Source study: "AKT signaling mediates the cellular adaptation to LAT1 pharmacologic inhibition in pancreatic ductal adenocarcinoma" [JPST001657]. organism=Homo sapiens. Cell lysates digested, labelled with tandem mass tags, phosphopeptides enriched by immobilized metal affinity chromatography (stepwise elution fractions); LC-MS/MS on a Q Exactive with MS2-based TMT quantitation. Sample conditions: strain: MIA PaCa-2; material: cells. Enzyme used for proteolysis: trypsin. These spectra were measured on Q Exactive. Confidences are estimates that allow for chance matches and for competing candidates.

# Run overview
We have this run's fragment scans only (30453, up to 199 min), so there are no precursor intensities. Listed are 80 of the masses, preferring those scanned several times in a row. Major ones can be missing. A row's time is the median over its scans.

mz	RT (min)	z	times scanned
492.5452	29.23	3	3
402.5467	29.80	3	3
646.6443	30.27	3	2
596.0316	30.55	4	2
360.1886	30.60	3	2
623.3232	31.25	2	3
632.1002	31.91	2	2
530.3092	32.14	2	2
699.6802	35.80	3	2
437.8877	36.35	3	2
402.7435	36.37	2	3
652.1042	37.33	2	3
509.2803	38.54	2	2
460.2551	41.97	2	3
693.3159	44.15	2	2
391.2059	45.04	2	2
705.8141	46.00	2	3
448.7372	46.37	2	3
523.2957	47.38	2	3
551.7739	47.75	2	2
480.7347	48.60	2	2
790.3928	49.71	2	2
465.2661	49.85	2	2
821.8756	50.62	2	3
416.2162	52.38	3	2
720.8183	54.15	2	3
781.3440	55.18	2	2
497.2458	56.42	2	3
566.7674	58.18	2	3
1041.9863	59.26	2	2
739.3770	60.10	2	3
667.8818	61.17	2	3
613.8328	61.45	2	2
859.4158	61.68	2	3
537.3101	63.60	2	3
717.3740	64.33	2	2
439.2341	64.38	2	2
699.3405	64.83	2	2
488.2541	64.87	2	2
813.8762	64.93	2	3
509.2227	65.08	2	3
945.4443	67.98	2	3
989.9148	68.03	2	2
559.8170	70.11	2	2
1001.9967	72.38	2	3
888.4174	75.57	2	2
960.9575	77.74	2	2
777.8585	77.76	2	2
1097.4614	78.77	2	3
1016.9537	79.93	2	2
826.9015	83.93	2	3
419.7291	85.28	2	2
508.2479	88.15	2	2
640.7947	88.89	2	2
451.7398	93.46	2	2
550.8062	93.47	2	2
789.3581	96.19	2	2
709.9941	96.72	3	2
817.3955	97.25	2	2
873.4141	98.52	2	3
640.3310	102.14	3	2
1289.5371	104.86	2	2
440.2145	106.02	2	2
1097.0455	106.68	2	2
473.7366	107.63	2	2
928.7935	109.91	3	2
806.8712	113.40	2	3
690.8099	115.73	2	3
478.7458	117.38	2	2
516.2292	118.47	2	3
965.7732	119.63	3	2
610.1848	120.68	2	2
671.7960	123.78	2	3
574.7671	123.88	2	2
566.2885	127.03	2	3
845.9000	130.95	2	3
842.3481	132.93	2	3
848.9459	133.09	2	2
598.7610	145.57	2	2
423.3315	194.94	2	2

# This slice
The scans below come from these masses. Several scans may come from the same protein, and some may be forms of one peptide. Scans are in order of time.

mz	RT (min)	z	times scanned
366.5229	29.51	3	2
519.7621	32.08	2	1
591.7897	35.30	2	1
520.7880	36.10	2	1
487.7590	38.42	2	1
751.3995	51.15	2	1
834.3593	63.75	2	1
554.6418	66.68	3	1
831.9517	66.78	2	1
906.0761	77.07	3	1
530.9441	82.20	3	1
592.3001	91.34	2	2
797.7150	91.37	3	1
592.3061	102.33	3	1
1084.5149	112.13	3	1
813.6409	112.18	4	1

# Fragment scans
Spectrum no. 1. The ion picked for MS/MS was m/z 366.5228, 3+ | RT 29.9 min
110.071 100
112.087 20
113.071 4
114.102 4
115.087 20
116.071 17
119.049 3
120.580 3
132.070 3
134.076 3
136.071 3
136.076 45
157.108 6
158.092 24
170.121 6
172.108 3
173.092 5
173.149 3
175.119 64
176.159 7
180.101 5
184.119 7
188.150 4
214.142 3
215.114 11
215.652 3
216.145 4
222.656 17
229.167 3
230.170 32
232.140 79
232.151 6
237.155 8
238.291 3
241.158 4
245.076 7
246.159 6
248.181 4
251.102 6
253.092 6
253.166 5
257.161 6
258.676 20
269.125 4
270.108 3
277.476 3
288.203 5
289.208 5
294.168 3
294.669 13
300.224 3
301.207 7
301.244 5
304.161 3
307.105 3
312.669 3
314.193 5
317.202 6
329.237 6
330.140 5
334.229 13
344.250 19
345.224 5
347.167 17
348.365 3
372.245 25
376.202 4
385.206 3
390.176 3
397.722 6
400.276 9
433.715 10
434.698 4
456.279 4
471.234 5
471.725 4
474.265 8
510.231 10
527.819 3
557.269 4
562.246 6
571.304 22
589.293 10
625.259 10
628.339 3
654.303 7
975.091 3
Fragment ions:
y1: 175.119
y2: 232.140
y3: 347.167
y4: 510.231
y5: 625.259
b1: 317.202
b2^2: 237.155
b3^2: 294.669
b4^2: 376.202
b5^2: 433.715
y1-H2O: 157.108
y1-NH3: 158.092
y2-NH3: 215.114
y3-NH3: 330.140
b2-NH3: 456.279
b3-NH3: 571.304
a1: 289.208
Imm-R-NH3: 112.087
Imm-Y: 136.076
intact tag: 230.170
Peptide: (+229.16)-SRDYN(+0.98)GR (confident)

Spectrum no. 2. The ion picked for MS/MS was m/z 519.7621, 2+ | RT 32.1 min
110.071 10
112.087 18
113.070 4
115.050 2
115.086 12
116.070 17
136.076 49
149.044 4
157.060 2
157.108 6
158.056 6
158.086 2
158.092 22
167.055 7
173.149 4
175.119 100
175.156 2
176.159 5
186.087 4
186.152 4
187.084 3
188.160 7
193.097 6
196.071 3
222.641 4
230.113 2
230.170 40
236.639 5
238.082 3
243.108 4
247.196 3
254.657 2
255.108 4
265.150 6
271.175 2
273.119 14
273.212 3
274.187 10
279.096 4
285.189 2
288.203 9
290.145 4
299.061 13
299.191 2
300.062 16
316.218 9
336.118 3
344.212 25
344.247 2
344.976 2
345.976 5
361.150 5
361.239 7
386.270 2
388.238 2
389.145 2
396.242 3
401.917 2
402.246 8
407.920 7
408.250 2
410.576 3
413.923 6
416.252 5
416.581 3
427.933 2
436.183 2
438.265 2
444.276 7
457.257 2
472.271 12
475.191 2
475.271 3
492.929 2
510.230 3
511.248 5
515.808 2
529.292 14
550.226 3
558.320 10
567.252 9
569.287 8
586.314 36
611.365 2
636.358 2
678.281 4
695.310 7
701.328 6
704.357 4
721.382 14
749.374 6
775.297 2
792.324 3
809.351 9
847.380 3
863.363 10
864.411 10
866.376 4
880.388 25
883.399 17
Fragment ions:
y1: 175.119
y2: 290.145
y4: 510.230
y5: 567.252
y6: 695.310
b1: 344.212
b2: 472.271
b3: 529.292
b4: 586.314
b5: 749.374
b6: 864.411
y1-H2O: 157.108
y1-NH3: 158.092
y2-NH3: 273.119
y3-NH3: 436.183
y5-NH3: 550.226
y6-NH3: 678.281
b4-NH3: 569.287
b6-NH3: 847.380
a1: 316.218
a2: 444.276
a4: 558.320
a5: 721.382
prec-NH3^2: 511.248
internal GG: 115.050
internal QG: 186.087
internal QGG: 243.108
internal YD: 279.096
internal GYD: 336.118
Imm-R-NH3: 112.087
Imm-Y: 136.076
intact tag: 230.170
Peptide: (+229.16)-NQGGYDR (confident)

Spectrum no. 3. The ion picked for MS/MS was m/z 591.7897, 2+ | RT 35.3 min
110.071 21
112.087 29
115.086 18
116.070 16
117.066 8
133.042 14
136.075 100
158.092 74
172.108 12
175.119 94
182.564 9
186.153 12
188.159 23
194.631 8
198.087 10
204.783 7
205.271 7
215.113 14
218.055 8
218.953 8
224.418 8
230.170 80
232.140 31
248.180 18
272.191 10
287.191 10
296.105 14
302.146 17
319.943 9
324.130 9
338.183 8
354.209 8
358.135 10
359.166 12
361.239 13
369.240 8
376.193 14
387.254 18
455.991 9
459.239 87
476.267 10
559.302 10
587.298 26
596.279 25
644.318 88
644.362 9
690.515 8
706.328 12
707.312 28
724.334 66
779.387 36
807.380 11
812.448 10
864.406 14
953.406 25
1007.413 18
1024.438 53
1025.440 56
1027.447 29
Fragment ions:
y1: 175.119
y2: 232.140
y4: 376.193
y6: 596.279
y7: 724.334
b1: 287.191
b3: 459.239
b4: 587.298
b5: 644.318
b6: 807.380
b7: 864.406
y1-NH3: 158.092
y2-NH3: 215.113
y3-NH3: 302.146
y4-NH3: 359.166
y7-H2O: 706.328
y7-NH3: 707.312
a4: 559.302
a6: 779.387
internal GDQG: 358.135
Imm-R-NH3: 112.087
Imm-Y: 136.075
intact tag: 230.170
Peptide: (+229.16)-GGDQGYGSGR (confident)

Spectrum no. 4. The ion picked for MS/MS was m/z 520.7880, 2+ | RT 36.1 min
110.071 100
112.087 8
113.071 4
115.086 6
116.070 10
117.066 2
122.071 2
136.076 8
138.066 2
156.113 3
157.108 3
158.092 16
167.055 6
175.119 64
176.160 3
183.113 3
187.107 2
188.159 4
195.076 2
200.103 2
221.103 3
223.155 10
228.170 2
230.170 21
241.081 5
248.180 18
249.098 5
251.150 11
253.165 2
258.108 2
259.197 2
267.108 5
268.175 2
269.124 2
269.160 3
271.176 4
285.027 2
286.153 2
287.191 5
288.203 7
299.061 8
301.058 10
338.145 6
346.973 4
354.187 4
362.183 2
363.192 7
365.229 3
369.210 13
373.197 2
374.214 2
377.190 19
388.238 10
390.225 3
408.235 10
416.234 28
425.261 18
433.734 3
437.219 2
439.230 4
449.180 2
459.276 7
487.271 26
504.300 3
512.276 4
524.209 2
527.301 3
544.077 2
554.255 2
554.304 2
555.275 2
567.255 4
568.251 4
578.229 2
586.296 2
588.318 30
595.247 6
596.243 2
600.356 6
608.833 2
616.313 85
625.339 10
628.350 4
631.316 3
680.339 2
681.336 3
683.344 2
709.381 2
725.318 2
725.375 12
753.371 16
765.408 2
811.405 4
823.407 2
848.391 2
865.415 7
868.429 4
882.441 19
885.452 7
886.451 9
Fragment ions:
y1: 175.119
y2: 288.203
y3: 425.261
y4: 554.304
y5: 625.339
b1: 287.191
b2: 416.234
b3: 487.271
b4: 616.313
b5: 753.371
b5^2: 377.190
b6^2: 433.734
y1-H2O: 157.108
y1-NH3: 158.092
y2-NH3: 271.176
y3-NH3: 408.235
a1: 259.197
a2: 388.238
a3: 459.276
a4: 588.318
a5: 725.375
prec-NH3^2: 512.276
internal HL-CO: 223.155
internal EH-H2O: 249.098
internal HL: 251.150
internal EH: 267.108
internal AEH: 338.145
Imm-H: 110.071
Imm-R-NH3: 112.087
intact tag: 230.170
Peptide: (+229.16)-GEAEHLR (confident)

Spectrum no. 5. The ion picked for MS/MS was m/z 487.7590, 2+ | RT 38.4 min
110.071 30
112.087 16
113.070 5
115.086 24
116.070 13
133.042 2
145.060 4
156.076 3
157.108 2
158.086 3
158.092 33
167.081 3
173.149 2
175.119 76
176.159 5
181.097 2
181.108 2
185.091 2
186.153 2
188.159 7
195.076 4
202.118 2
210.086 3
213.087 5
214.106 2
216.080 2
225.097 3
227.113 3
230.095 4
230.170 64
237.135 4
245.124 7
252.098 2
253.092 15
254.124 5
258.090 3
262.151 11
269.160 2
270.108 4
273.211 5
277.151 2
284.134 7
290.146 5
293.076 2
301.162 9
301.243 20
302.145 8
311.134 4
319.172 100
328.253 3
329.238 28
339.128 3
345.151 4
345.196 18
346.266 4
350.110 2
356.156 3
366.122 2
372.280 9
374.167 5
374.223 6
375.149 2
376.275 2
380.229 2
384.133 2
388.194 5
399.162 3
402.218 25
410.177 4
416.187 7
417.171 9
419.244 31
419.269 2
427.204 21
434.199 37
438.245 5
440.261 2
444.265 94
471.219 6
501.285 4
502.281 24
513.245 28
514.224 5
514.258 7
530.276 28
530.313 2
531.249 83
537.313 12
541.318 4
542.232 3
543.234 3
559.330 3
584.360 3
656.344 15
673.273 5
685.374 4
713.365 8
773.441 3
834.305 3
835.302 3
Fragment ions:
y1: 175.119
y2: 262.151
y3: 319.172
y4: 434.199
y5: 531.249
b1: 329.238
b2: 444.265
b3: 541.318
b4: 656.344
b5: 713.365
y1-H2O: 157.108
y1-NH3: 158.092
y2-NH3: 245.124
y3-H2O: 301.162
y3-NH3: 302.145
y4-H2O: 416.187
y4-NH3: 417.171
y5-H2O: 513.245
y5-NH3: 514.224
a1: 301.243
a5: 685.374
internal GS: 145.060
internal DP-CO: 185.091
internal DP: 213.087
internal PN(+0.98)G: 270.108
Imm-R-NH3: 112.087
intact tag: 230.170
Peptide: (+229.16)-VDPN(+0.98)GSR (confident)

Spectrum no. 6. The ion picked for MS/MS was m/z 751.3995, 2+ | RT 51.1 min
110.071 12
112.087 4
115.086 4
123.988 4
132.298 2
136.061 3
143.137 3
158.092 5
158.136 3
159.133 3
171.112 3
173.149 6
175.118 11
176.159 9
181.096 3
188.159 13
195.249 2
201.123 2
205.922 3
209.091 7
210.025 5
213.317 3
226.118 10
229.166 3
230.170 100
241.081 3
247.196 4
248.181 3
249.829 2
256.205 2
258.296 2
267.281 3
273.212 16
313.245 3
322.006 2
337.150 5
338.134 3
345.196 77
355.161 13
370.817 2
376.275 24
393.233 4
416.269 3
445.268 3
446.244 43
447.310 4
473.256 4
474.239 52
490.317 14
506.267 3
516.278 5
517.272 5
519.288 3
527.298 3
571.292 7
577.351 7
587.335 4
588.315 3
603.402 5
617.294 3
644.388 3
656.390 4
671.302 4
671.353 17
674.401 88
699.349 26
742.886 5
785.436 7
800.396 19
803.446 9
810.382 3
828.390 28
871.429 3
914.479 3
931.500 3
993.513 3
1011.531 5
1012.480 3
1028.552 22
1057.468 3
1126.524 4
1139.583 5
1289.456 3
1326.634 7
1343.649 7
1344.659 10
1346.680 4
Fragment ions:
y1: 376.275
y2: 490.317
y3: 577.351
y4: 674.401
y5: 803.446
y6: 931.500
y7: 1028.552
b1: 345.196
b2: 474.239
b3: 571.292
b4: 699.349
b5: 828.390
b7: 1012.480
b8: 1126.524
y4-H2O: 656.390
y5-H2O: 785.436
y6-NH3: 914.479
y7-NH3: 1011.531
y7-NH3^2: 506.267
y8-H2O: 1139.583
b5-H2O: 810.382
a2: 446.244
a4: 671.353
a5: 800.396
prec-NH3^2: 742.886
internal PQ: 226.118
internal EPQ-H2O: 337.150
internal EPQ: 355.161
intact tag: 230.170
Peptide: (+229.16)-DEPQEPSNK(+229.16) (confident)

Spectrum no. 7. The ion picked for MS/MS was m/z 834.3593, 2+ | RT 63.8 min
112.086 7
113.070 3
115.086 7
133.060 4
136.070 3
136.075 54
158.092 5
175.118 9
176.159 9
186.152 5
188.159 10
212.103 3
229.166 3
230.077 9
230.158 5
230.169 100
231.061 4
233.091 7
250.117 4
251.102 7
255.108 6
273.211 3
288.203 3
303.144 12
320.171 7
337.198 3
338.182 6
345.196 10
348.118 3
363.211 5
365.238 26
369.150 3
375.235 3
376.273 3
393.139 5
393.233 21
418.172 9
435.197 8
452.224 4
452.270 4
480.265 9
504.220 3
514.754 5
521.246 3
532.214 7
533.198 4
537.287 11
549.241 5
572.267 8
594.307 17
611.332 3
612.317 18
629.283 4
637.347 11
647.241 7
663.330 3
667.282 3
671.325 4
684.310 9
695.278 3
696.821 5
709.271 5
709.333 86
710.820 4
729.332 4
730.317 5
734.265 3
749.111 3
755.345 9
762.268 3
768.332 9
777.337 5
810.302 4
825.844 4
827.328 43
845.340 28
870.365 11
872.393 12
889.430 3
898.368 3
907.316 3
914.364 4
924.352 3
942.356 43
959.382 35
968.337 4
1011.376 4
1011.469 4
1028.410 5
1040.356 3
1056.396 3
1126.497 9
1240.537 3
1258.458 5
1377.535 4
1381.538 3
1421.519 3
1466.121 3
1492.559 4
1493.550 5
Fragment ions:
y1: 133.060
y7: 959.382
b1: 393.233
b2: 480.265
b3: 537.287
b4: 594.307
b5: 709.333
b6: 872.393
b7^2: 514.754
b8^2: 572.267
b9^2: 629.283
b10^2: 710.820
b11^2: 768.332
y2-H2O: 230.077
y2-NH3: 231.061
y3-H2O: 393.139
y7-NH3: 942.356
y8-H2O: 1056.396
y11-NH3: 1258.458
b7-NH3: 1011.469
b8-NH3: 1126.497
b9-NH3: 1240.537
a1: 365.238
a2: 452.270
prec-NH3^2: 825.844
internal YR: 320.171
internal N(+0.98)YR: 435.197
internal YRDN: 549.241
Imm-R-NH3: 112.086
Imm-Y: 136.075
intact tag: 230.169
Peptide: (+229.16)-YSGGN(+0.98)YRDNYDN (confident)

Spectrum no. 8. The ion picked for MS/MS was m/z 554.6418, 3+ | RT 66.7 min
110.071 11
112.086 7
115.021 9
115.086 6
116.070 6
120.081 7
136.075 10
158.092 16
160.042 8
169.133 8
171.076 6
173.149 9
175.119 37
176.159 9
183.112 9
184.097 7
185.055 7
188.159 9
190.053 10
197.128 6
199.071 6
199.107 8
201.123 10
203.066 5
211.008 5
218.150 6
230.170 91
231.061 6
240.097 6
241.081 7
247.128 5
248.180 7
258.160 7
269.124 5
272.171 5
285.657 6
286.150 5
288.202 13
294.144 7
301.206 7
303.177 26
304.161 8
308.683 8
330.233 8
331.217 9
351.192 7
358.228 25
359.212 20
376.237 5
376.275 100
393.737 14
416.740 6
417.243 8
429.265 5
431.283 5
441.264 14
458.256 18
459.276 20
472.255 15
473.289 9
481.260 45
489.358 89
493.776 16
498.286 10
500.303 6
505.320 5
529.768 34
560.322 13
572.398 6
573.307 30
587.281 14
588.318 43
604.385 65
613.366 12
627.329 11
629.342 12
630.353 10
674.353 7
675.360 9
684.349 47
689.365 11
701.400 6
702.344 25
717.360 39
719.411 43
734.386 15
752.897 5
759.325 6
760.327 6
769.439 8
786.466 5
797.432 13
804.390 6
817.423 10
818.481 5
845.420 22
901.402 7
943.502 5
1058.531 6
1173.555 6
Fragment ions:
y1: 376.275
y2: 489.358
y3: 604.385
b1: 358.228
b2: 459.276
b3: 588.318
b4: 717.360
b5: 845.420
b7: 1058.531
b8: 1173.555
y4-NH3: 701.400
b2-H2O: 441.264
a1: 330.233
a2: 431.283
a3: 560.322
a4: 689.365
a5: 817.423
intact tag: 230.170
Peptide: (+229.16)-QTEEQVNDLK(+229.16) (confident)

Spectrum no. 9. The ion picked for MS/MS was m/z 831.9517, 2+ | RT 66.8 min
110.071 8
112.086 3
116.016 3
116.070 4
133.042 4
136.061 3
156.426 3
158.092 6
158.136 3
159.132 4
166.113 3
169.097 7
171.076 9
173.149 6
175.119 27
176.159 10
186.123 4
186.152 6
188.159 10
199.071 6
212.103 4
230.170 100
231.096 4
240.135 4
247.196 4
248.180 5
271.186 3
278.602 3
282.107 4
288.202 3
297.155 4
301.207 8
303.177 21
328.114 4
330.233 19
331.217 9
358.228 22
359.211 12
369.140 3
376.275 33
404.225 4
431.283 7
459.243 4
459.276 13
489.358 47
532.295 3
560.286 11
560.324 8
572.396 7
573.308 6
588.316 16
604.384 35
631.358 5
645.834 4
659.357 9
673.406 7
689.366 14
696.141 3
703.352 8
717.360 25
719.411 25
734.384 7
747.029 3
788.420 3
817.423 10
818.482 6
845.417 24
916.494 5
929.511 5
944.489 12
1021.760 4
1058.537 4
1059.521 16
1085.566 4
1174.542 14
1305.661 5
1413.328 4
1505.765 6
Compared with scan 8, this peptide measures about 0.99 Da heavier. Recurring here: scan 8's b1, b2, b3, b4, b5, y1, y2 and y3. Moved by the same mass: that scan's b7 to 1059.521, b8 to 1174.542.
Fragment ions:
y1: 376.275
y2: 489.358
y3: 604.384
y4: 719.411
y5: 818.482
y9: 1305.661
b1: 358.228
b2: 459.276
b3: 588.316
b4: 717.360
b5: 845.417
b6: 944.489
b7: 1059.521
b8: 1174.542
y6-NH3: 929.511
a1: 330.233
a2: 431.283
a3: 560.324
a4: 689.366
a5: 817.423
a6: 916.494
internal TE: 231.096
intact tag: 230.170
Peptide: (+229.16)-QTEEQVN(+0.98)DLK(+229.16) (confident)

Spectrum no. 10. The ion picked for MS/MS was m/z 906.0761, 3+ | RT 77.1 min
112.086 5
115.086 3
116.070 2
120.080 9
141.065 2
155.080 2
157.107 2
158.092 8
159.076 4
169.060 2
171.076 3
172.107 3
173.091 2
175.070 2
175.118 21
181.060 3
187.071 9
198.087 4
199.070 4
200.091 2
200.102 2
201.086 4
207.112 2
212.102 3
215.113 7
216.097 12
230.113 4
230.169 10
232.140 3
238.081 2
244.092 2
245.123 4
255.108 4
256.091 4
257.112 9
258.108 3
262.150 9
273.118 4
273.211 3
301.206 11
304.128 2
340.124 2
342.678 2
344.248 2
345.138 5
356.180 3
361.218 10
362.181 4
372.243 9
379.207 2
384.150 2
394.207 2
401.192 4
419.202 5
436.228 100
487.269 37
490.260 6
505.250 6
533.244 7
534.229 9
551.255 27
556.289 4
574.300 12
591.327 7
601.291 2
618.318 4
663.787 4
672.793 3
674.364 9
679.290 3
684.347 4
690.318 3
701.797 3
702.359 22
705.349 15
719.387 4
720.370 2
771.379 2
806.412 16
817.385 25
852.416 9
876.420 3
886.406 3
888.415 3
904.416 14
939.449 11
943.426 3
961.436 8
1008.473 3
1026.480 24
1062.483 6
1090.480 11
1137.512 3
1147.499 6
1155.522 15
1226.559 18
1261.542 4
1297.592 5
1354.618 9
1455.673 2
Fragment ions:
y1: 175.118
y2: 262.150
y3: 361.218
y4: 490.260
y5: 618.318
y6: 705.349
y7: 852.416
y8: 939.449
y9: 1026.480
y10: 1155.522
y11: 1226.559
y12: 1297.592
y13: 1354.618
y14: 1455.673
b1: 301.206
b2: 372.243
b3: 487.269
b4: 574.300
b5: 702.359
b6: 817.385
b7: 904.416
b8: 961.436
b9: 1090.480
b10: 1147.499
b11: 1261.542
y1-H2O: 157.107
y1-NH3: 158.092
y2-NH3: 245.123
y3-H2O^2: 172.107
y5-NH3: 601.291
y9-H2O: 1008.473
y10-H2O: 1137.512
b4-H2O: 556.289
b5-H2O: 684.347
b7-H2O: 886.406
b8-H2O: 943.426
a1: 273.211
a2: 344.248
a5: 674.364
a7: 876.420
a9: 1062.483
internal TG-H2O: 141.065
internal TG: 159.076
internal AE-CO: 173.091
internal SS: 175.070
internal AD: 187.071
internal SQ-H2O: 198.087
internal GAA: 200.102
internal AE: 201.086
internal TGA-H2O: 212.102
internal SQ: 216.097
internal TGA: 230.113
internal QN(+0.98): 244.092
internal GNT-H2O: 255.108
internal QE: 258.108
internal GNT: 273.118
internal SQE: 345.138
Imm-R-NH3: 112.086
Imm-F: 120.080
intact tag: 230.169
Peptide: (+229.16)-AADSQN(+0.98)SGEGNTGAAESSFSQEVSR (confident)

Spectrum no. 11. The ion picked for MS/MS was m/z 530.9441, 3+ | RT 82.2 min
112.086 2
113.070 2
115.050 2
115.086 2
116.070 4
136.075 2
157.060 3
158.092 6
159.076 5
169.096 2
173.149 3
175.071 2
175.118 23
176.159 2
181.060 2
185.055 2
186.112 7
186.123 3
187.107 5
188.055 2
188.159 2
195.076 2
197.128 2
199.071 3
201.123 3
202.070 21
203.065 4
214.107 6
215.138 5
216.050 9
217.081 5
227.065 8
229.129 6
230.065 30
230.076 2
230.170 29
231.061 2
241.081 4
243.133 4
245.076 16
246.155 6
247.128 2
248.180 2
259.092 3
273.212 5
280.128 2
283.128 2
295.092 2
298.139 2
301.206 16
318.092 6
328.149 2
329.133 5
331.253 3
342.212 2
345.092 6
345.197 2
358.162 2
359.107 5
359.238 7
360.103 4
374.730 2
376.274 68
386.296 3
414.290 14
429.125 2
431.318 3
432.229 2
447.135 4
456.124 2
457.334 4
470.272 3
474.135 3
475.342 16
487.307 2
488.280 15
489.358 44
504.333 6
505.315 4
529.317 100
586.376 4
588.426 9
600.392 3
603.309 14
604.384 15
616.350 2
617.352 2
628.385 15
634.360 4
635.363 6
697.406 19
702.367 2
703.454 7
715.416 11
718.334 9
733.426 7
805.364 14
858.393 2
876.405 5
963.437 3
Fragment ions:
y1: 175.118
y2: 246.155
y3: 359.238
y4: 488.280
y5: 603.309
y6: 718.334
y7: 805.364
y8: 876.405
y9: 963.437
b1: 301.206
b2: 414.290
b3: 529.317
b4: 628.385
b5: 715.416
y1-NH3: 158.092
y2-NH3: 229.129
y3-NH3: 342.212
y4-H2O: 470.272
y8-H2O: 858.393
b5-H2O: 697.406
a1: 273.212
a2: 386.296
a4: 600.392
internal SDD: 318.092
internal DEI: 358.162
internal DDE: 360.103
internal SDDE: 447.135
Imm-R-NH3: 112.086
intact tag: 230.170
Peptide: (+229.16)-ALDVSASDDEIAR (confident)

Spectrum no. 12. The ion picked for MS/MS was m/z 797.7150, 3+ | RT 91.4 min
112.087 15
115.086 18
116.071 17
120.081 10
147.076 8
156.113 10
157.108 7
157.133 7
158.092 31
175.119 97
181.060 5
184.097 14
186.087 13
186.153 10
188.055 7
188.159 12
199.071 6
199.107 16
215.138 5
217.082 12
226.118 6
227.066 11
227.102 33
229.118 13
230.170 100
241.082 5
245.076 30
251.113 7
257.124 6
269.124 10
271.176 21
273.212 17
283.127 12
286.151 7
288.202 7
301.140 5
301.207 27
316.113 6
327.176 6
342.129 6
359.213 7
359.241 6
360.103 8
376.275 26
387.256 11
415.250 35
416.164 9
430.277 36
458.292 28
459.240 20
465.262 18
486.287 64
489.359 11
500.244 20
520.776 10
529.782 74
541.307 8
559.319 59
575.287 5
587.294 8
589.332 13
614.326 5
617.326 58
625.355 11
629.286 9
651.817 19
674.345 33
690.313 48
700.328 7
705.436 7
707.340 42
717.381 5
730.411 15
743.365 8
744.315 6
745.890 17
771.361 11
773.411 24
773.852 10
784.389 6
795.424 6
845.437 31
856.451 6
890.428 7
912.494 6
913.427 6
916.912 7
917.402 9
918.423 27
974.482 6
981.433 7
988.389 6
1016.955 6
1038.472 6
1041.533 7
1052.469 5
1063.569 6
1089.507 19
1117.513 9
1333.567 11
Fragment ions:
y1: 175.119
y2: 288.202
y3: 359.241
y4: 430.277
y5: 559.319
y6: 674.345
y7: 773.411
y8^2: 465.262
y9^2: 529.782
y10^2: 587.294
y11^2: 651.817
y13^2: 773.852
b1: 301.207
b2: 415.250
b3: 486.287
b4: 617.326
b5: 730.411
b6: 845.437
b7: 974.482
b8: 1089.507
b10: 1333.567
b14^2: 916.912
b15^2: 981.433
b16^2: 1016.955
b17^2: 1052.469
y1-H2O: 157.108
y1-NH3: 158.092
y2-NH3: 271.176
y5-H2O: 541.307
y8-NH3: 912.494
y9-NH3: 1041.533
y9-H2O^2: 520.776
y12-H2O^2: 700.328
a1: 273.212
a2: 387.256
a3: 458.292
a4: 589.332
internal NA: 186.087
internal DE-CO: 217.082
internal DE-H2O: 227.066
internal LD: 229.118
internal DE: 245.076
internal ER: 286.151
internal DEA: 316.113
internal DED: 360.103
internal DERV: 500.244
Imm-R-NH3: 112.087
intact tag: 230.170
Peptide: (+229.16)-ANAMLDEDEDERVDEAALR (confident)

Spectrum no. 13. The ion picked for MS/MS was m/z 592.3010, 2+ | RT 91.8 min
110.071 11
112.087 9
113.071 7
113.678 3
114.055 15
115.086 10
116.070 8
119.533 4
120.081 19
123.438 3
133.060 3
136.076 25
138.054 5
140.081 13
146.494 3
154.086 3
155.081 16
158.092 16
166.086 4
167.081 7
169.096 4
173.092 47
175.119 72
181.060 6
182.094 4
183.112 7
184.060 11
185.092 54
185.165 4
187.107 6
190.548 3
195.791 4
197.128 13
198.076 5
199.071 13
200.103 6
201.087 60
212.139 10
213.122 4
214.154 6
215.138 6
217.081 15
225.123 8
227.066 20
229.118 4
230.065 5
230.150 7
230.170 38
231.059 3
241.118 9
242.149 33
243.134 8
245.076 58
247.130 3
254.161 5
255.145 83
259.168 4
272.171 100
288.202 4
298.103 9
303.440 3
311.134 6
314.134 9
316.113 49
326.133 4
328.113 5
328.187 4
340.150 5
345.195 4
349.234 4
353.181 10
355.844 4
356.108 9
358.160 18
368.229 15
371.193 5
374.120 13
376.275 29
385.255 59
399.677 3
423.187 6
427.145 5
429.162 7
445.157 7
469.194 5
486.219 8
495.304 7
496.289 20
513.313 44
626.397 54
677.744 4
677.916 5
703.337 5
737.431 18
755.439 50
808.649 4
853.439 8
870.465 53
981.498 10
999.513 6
Fragment ions:
y1: 175.119
y2: 272.171
y3: 385.255
y4: 513.313
y5: 626.397
y6: 755.439
y7: 870.465
y8: 999.513
b1: 114.055
b2: 185.092
b3: 314.134
b4: 429.162
y1-NH3: 158.092
y2-H2O: 254.161
y2-NH3: 255.145
y3-NH3: 368.229
y4-H2O: 495.304
y4-NH3: 496.289
y6-H2O: 737.431
y7-NH3: 853.439
y8-H2O: 981.498
b2-H2O: 167.081
internal AE-CO: 173.092
internal AE: 201.087
internal LQ-CO: 214.154
internal EL-CO: 215.138
internal ED-CO: 217.081
internal EL-H2O: 225.123
internal ED-H2O: 227.066
internal LQ: 242.149
internal EL: 243.134
internal ED: 245.076
internal AED-H2O: 298.103
internal AED: 316.113
internal DEL-H2O: 340.150
internal ELQ-H2O: 353.181
internal EDE-H2O: 356.108
internal DEL: 358.160
internal ELQ: 371.193
internal EDE: 374.120
internal AEDE: 445.157
internal DELQ: 486.219
Imm-R-NH3: 112.087
Peptide: (+42.01)-AAEDELQLPR (confident)

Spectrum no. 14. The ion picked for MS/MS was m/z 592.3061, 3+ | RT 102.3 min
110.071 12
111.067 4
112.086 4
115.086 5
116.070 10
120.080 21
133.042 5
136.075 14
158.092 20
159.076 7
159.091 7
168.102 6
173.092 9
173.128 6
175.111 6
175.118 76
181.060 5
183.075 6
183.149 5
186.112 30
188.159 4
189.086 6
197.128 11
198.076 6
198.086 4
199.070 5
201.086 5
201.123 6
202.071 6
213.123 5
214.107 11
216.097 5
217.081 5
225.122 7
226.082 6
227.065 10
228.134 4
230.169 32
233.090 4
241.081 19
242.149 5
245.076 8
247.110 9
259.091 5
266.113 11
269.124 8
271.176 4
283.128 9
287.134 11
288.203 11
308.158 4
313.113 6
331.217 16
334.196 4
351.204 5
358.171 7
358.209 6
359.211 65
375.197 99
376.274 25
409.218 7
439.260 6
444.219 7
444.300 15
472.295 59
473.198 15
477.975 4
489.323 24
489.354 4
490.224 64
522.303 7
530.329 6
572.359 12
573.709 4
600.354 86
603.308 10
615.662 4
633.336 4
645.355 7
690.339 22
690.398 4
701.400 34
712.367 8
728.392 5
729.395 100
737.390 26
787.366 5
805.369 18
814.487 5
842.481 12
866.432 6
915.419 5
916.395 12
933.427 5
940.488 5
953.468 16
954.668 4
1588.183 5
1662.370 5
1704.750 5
Fragment ions:
y1: 175.118
y3: 375.197
y4: 490.224
y5: 603.308
y6: 690.339
y7: 805.369
y8: 933.427
b1: 359.211
b2: 472.295
b3: 600.354
b4: 729.395
b5: 842.481
y1-NH3: 158.092
y2-NH3: 287.134
y3-NH3: 358.171
y4-NH3: 473.198
y8-H2O: 915.419
y8-NH3: 916.395
b4-NH3: 712.367
a1: 331.217
a2: 444.300
a3: 572.359
a4: 701.400
a5: 814.487
internal AE-CO: 173.092
internal SL-CO: 173.128
internal AE-H2O: 183.075
internal AE: 201.086
internal SL: 201.123
internal LQ: 242.149
Imm-R-NH3: 112.086
intact tag: 230.169
Peptide: (+229.16)-ELQELQDSLN(+0.98)AER (confident)

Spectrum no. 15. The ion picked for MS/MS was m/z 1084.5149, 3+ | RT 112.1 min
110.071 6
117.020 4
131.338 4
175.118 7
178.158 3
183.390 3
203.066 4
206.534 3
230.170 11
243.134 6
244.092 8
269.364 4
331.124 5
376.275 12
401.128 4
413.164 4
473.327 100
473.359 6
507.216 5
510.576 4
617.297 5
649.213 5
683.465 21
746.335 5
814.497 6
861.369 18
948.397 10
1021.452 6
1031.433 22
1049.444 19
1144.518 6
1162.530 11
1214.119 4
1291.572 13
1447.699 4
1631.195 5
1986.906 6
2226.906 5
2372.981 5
Fragment ions:
y1: 376.275
y2: 473.327
y4: 683.465
y5: 814.497
b3: 617.297
b4: 746.335
b5: 861.369
b6: 948.397
b7: 1049.444
b8: 1162.530
b9: 1291.572
b7-H2O: 1031.433
b8-H2O: 1144.518
a7: 1021.452
internal DS: 203.066
internal IE: 243.134
internal DQ: 244.092
internal SDQ: 331.124
intact tag: 230.170
Peptide: (+229.16)-EEEEDSTIEASDQVSDDTVEMPLPK(+229.16) (probable)

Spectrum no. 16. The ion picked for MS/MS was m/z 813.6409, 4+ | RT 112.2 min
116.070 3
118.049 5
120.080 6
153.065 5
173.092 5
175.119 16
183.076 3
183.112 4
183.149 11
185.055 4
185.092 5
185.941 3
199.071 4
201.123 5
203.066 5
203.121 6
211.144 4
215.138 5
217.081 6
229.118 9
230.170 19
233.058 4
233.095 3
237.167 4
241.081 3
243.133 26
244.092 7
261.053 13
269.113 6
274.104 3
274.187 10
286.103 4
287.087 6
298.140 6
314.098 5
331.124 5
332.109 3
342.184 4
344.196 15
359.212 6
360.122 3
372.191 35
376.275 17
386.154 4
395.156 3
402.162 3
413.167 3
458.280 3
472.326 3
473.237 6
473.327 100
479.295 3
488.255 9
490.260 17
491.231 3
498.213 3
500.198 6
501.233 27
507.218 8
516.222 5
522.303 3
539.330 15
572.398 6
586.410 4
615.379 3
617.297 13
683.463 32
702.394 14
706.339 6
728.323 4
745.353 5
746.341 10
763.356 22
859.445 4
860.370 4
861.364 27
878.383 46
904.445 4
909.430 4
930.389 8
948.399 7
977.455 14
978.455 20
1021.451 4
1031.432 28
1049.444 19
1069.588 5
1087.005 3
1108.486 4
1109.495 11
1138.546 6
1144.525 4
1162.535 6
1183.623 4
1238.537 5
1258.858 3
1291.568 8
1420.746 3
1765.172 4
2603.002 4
The same neutral mass as scan 15, at another charge and at about the same time. Shared peaks include scan 15's b5, b6, b7, b8, b9, y1, y2 and y4.
Fragment ions:
y1: 376.275
y2: 473.327
y2^2: 237.167
y3: 586.410
y4: 683.463
b1: 359.212
b2: 488.255
b3: 617.297
b4: 746.341
b5: 861.364
b6: 948.399
b7: 1049.444
b8: 1162.535
b9: 1291.568
b4-H2O: 728.323
b6-H2O: 930.389
b7-H2O: 1031.432
b8-H2O: 1144.525
a7: 1021.451
internal ASD: 274.104
internal EDS-H2O: 314.098
internal SDQ: 331.124
internal EDS: 332.109
internal MPL: 342.184
internal ASDQ: 402.162
intact tag: 230.170
Peptide: (+229.16)-EEEEDSTIEASDQVSDDTVEMPLPK(+229.16) (confident)

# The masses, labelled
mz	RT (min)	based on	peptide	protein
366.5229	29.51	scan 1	(+229.16)-SRDYN(+0.98)GR	RBM3
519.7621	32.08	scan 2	(+229.16)-NQGGYDR	RBM3
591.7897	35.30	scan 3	(+229.16)-GGDQGYGSGR	RBM3
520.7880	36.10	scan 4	(+229.16)-GEAEHLR	TEX10
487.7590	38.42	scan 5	(+229.16)-VDPN(+0.98)GSR	DDB1
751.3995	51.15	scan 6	(+229.16)-DEPQEPSNK(+229.16)	TPR
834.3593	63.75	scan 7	(+229.16)-YSGGN(+0.98)YRDNYDN	RBM3
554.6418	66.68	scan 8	(+229.16)-QTEEQVNDLK(+229.16)	TPR
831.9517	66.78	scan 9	(+229.16)-QTEEQVN(+0.98)DLK(+229.16)	TPR
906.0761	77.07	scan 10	(+229.16)-AADSQN(+0.98)SGEGNTGAAESSFSQEVSR	TPR
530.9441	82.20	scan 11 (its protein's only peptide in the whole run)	(+229.16)-ALDVSASDDEIAR	APEH (rests on one peptide)
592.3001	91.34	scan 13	(+42.01)-AAEDELQLPR	IGBP1
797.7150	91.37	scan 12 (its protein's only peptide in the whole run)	(+229.16)-ANAMLDEDEDERVDEAALR	UBAC1 (rests on one peptide)
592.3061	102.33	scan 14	(+229.16)-ELQELQDSLN(+0.98)AER	TPR
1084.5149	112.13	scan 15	(+229.16)-EEEEDSTIEASDQVSDDTVEMPLPK(+229.16)	TPR
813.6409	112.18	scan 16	(+229.16)-EEEEDSTIEASDQVSDDTVEMPLPK(+229.16)	TPR

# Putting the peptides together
- Scans 1, 2, 3 and 7: 4 peptides of RNA-binding protein 3 (RBM3, P98179). These scans cover residues 107-116 and 132-157 of its 157 residues.
- Scans 6, 8, 9, 10, 14, 15 and 16: 5 peptides of Nucleoprotein TPR (TPR, P12270). These scans cover residues 943-952, 1234-1246, 1629-1637, 1833-1857 and 2031-2055 of its 2363 residues.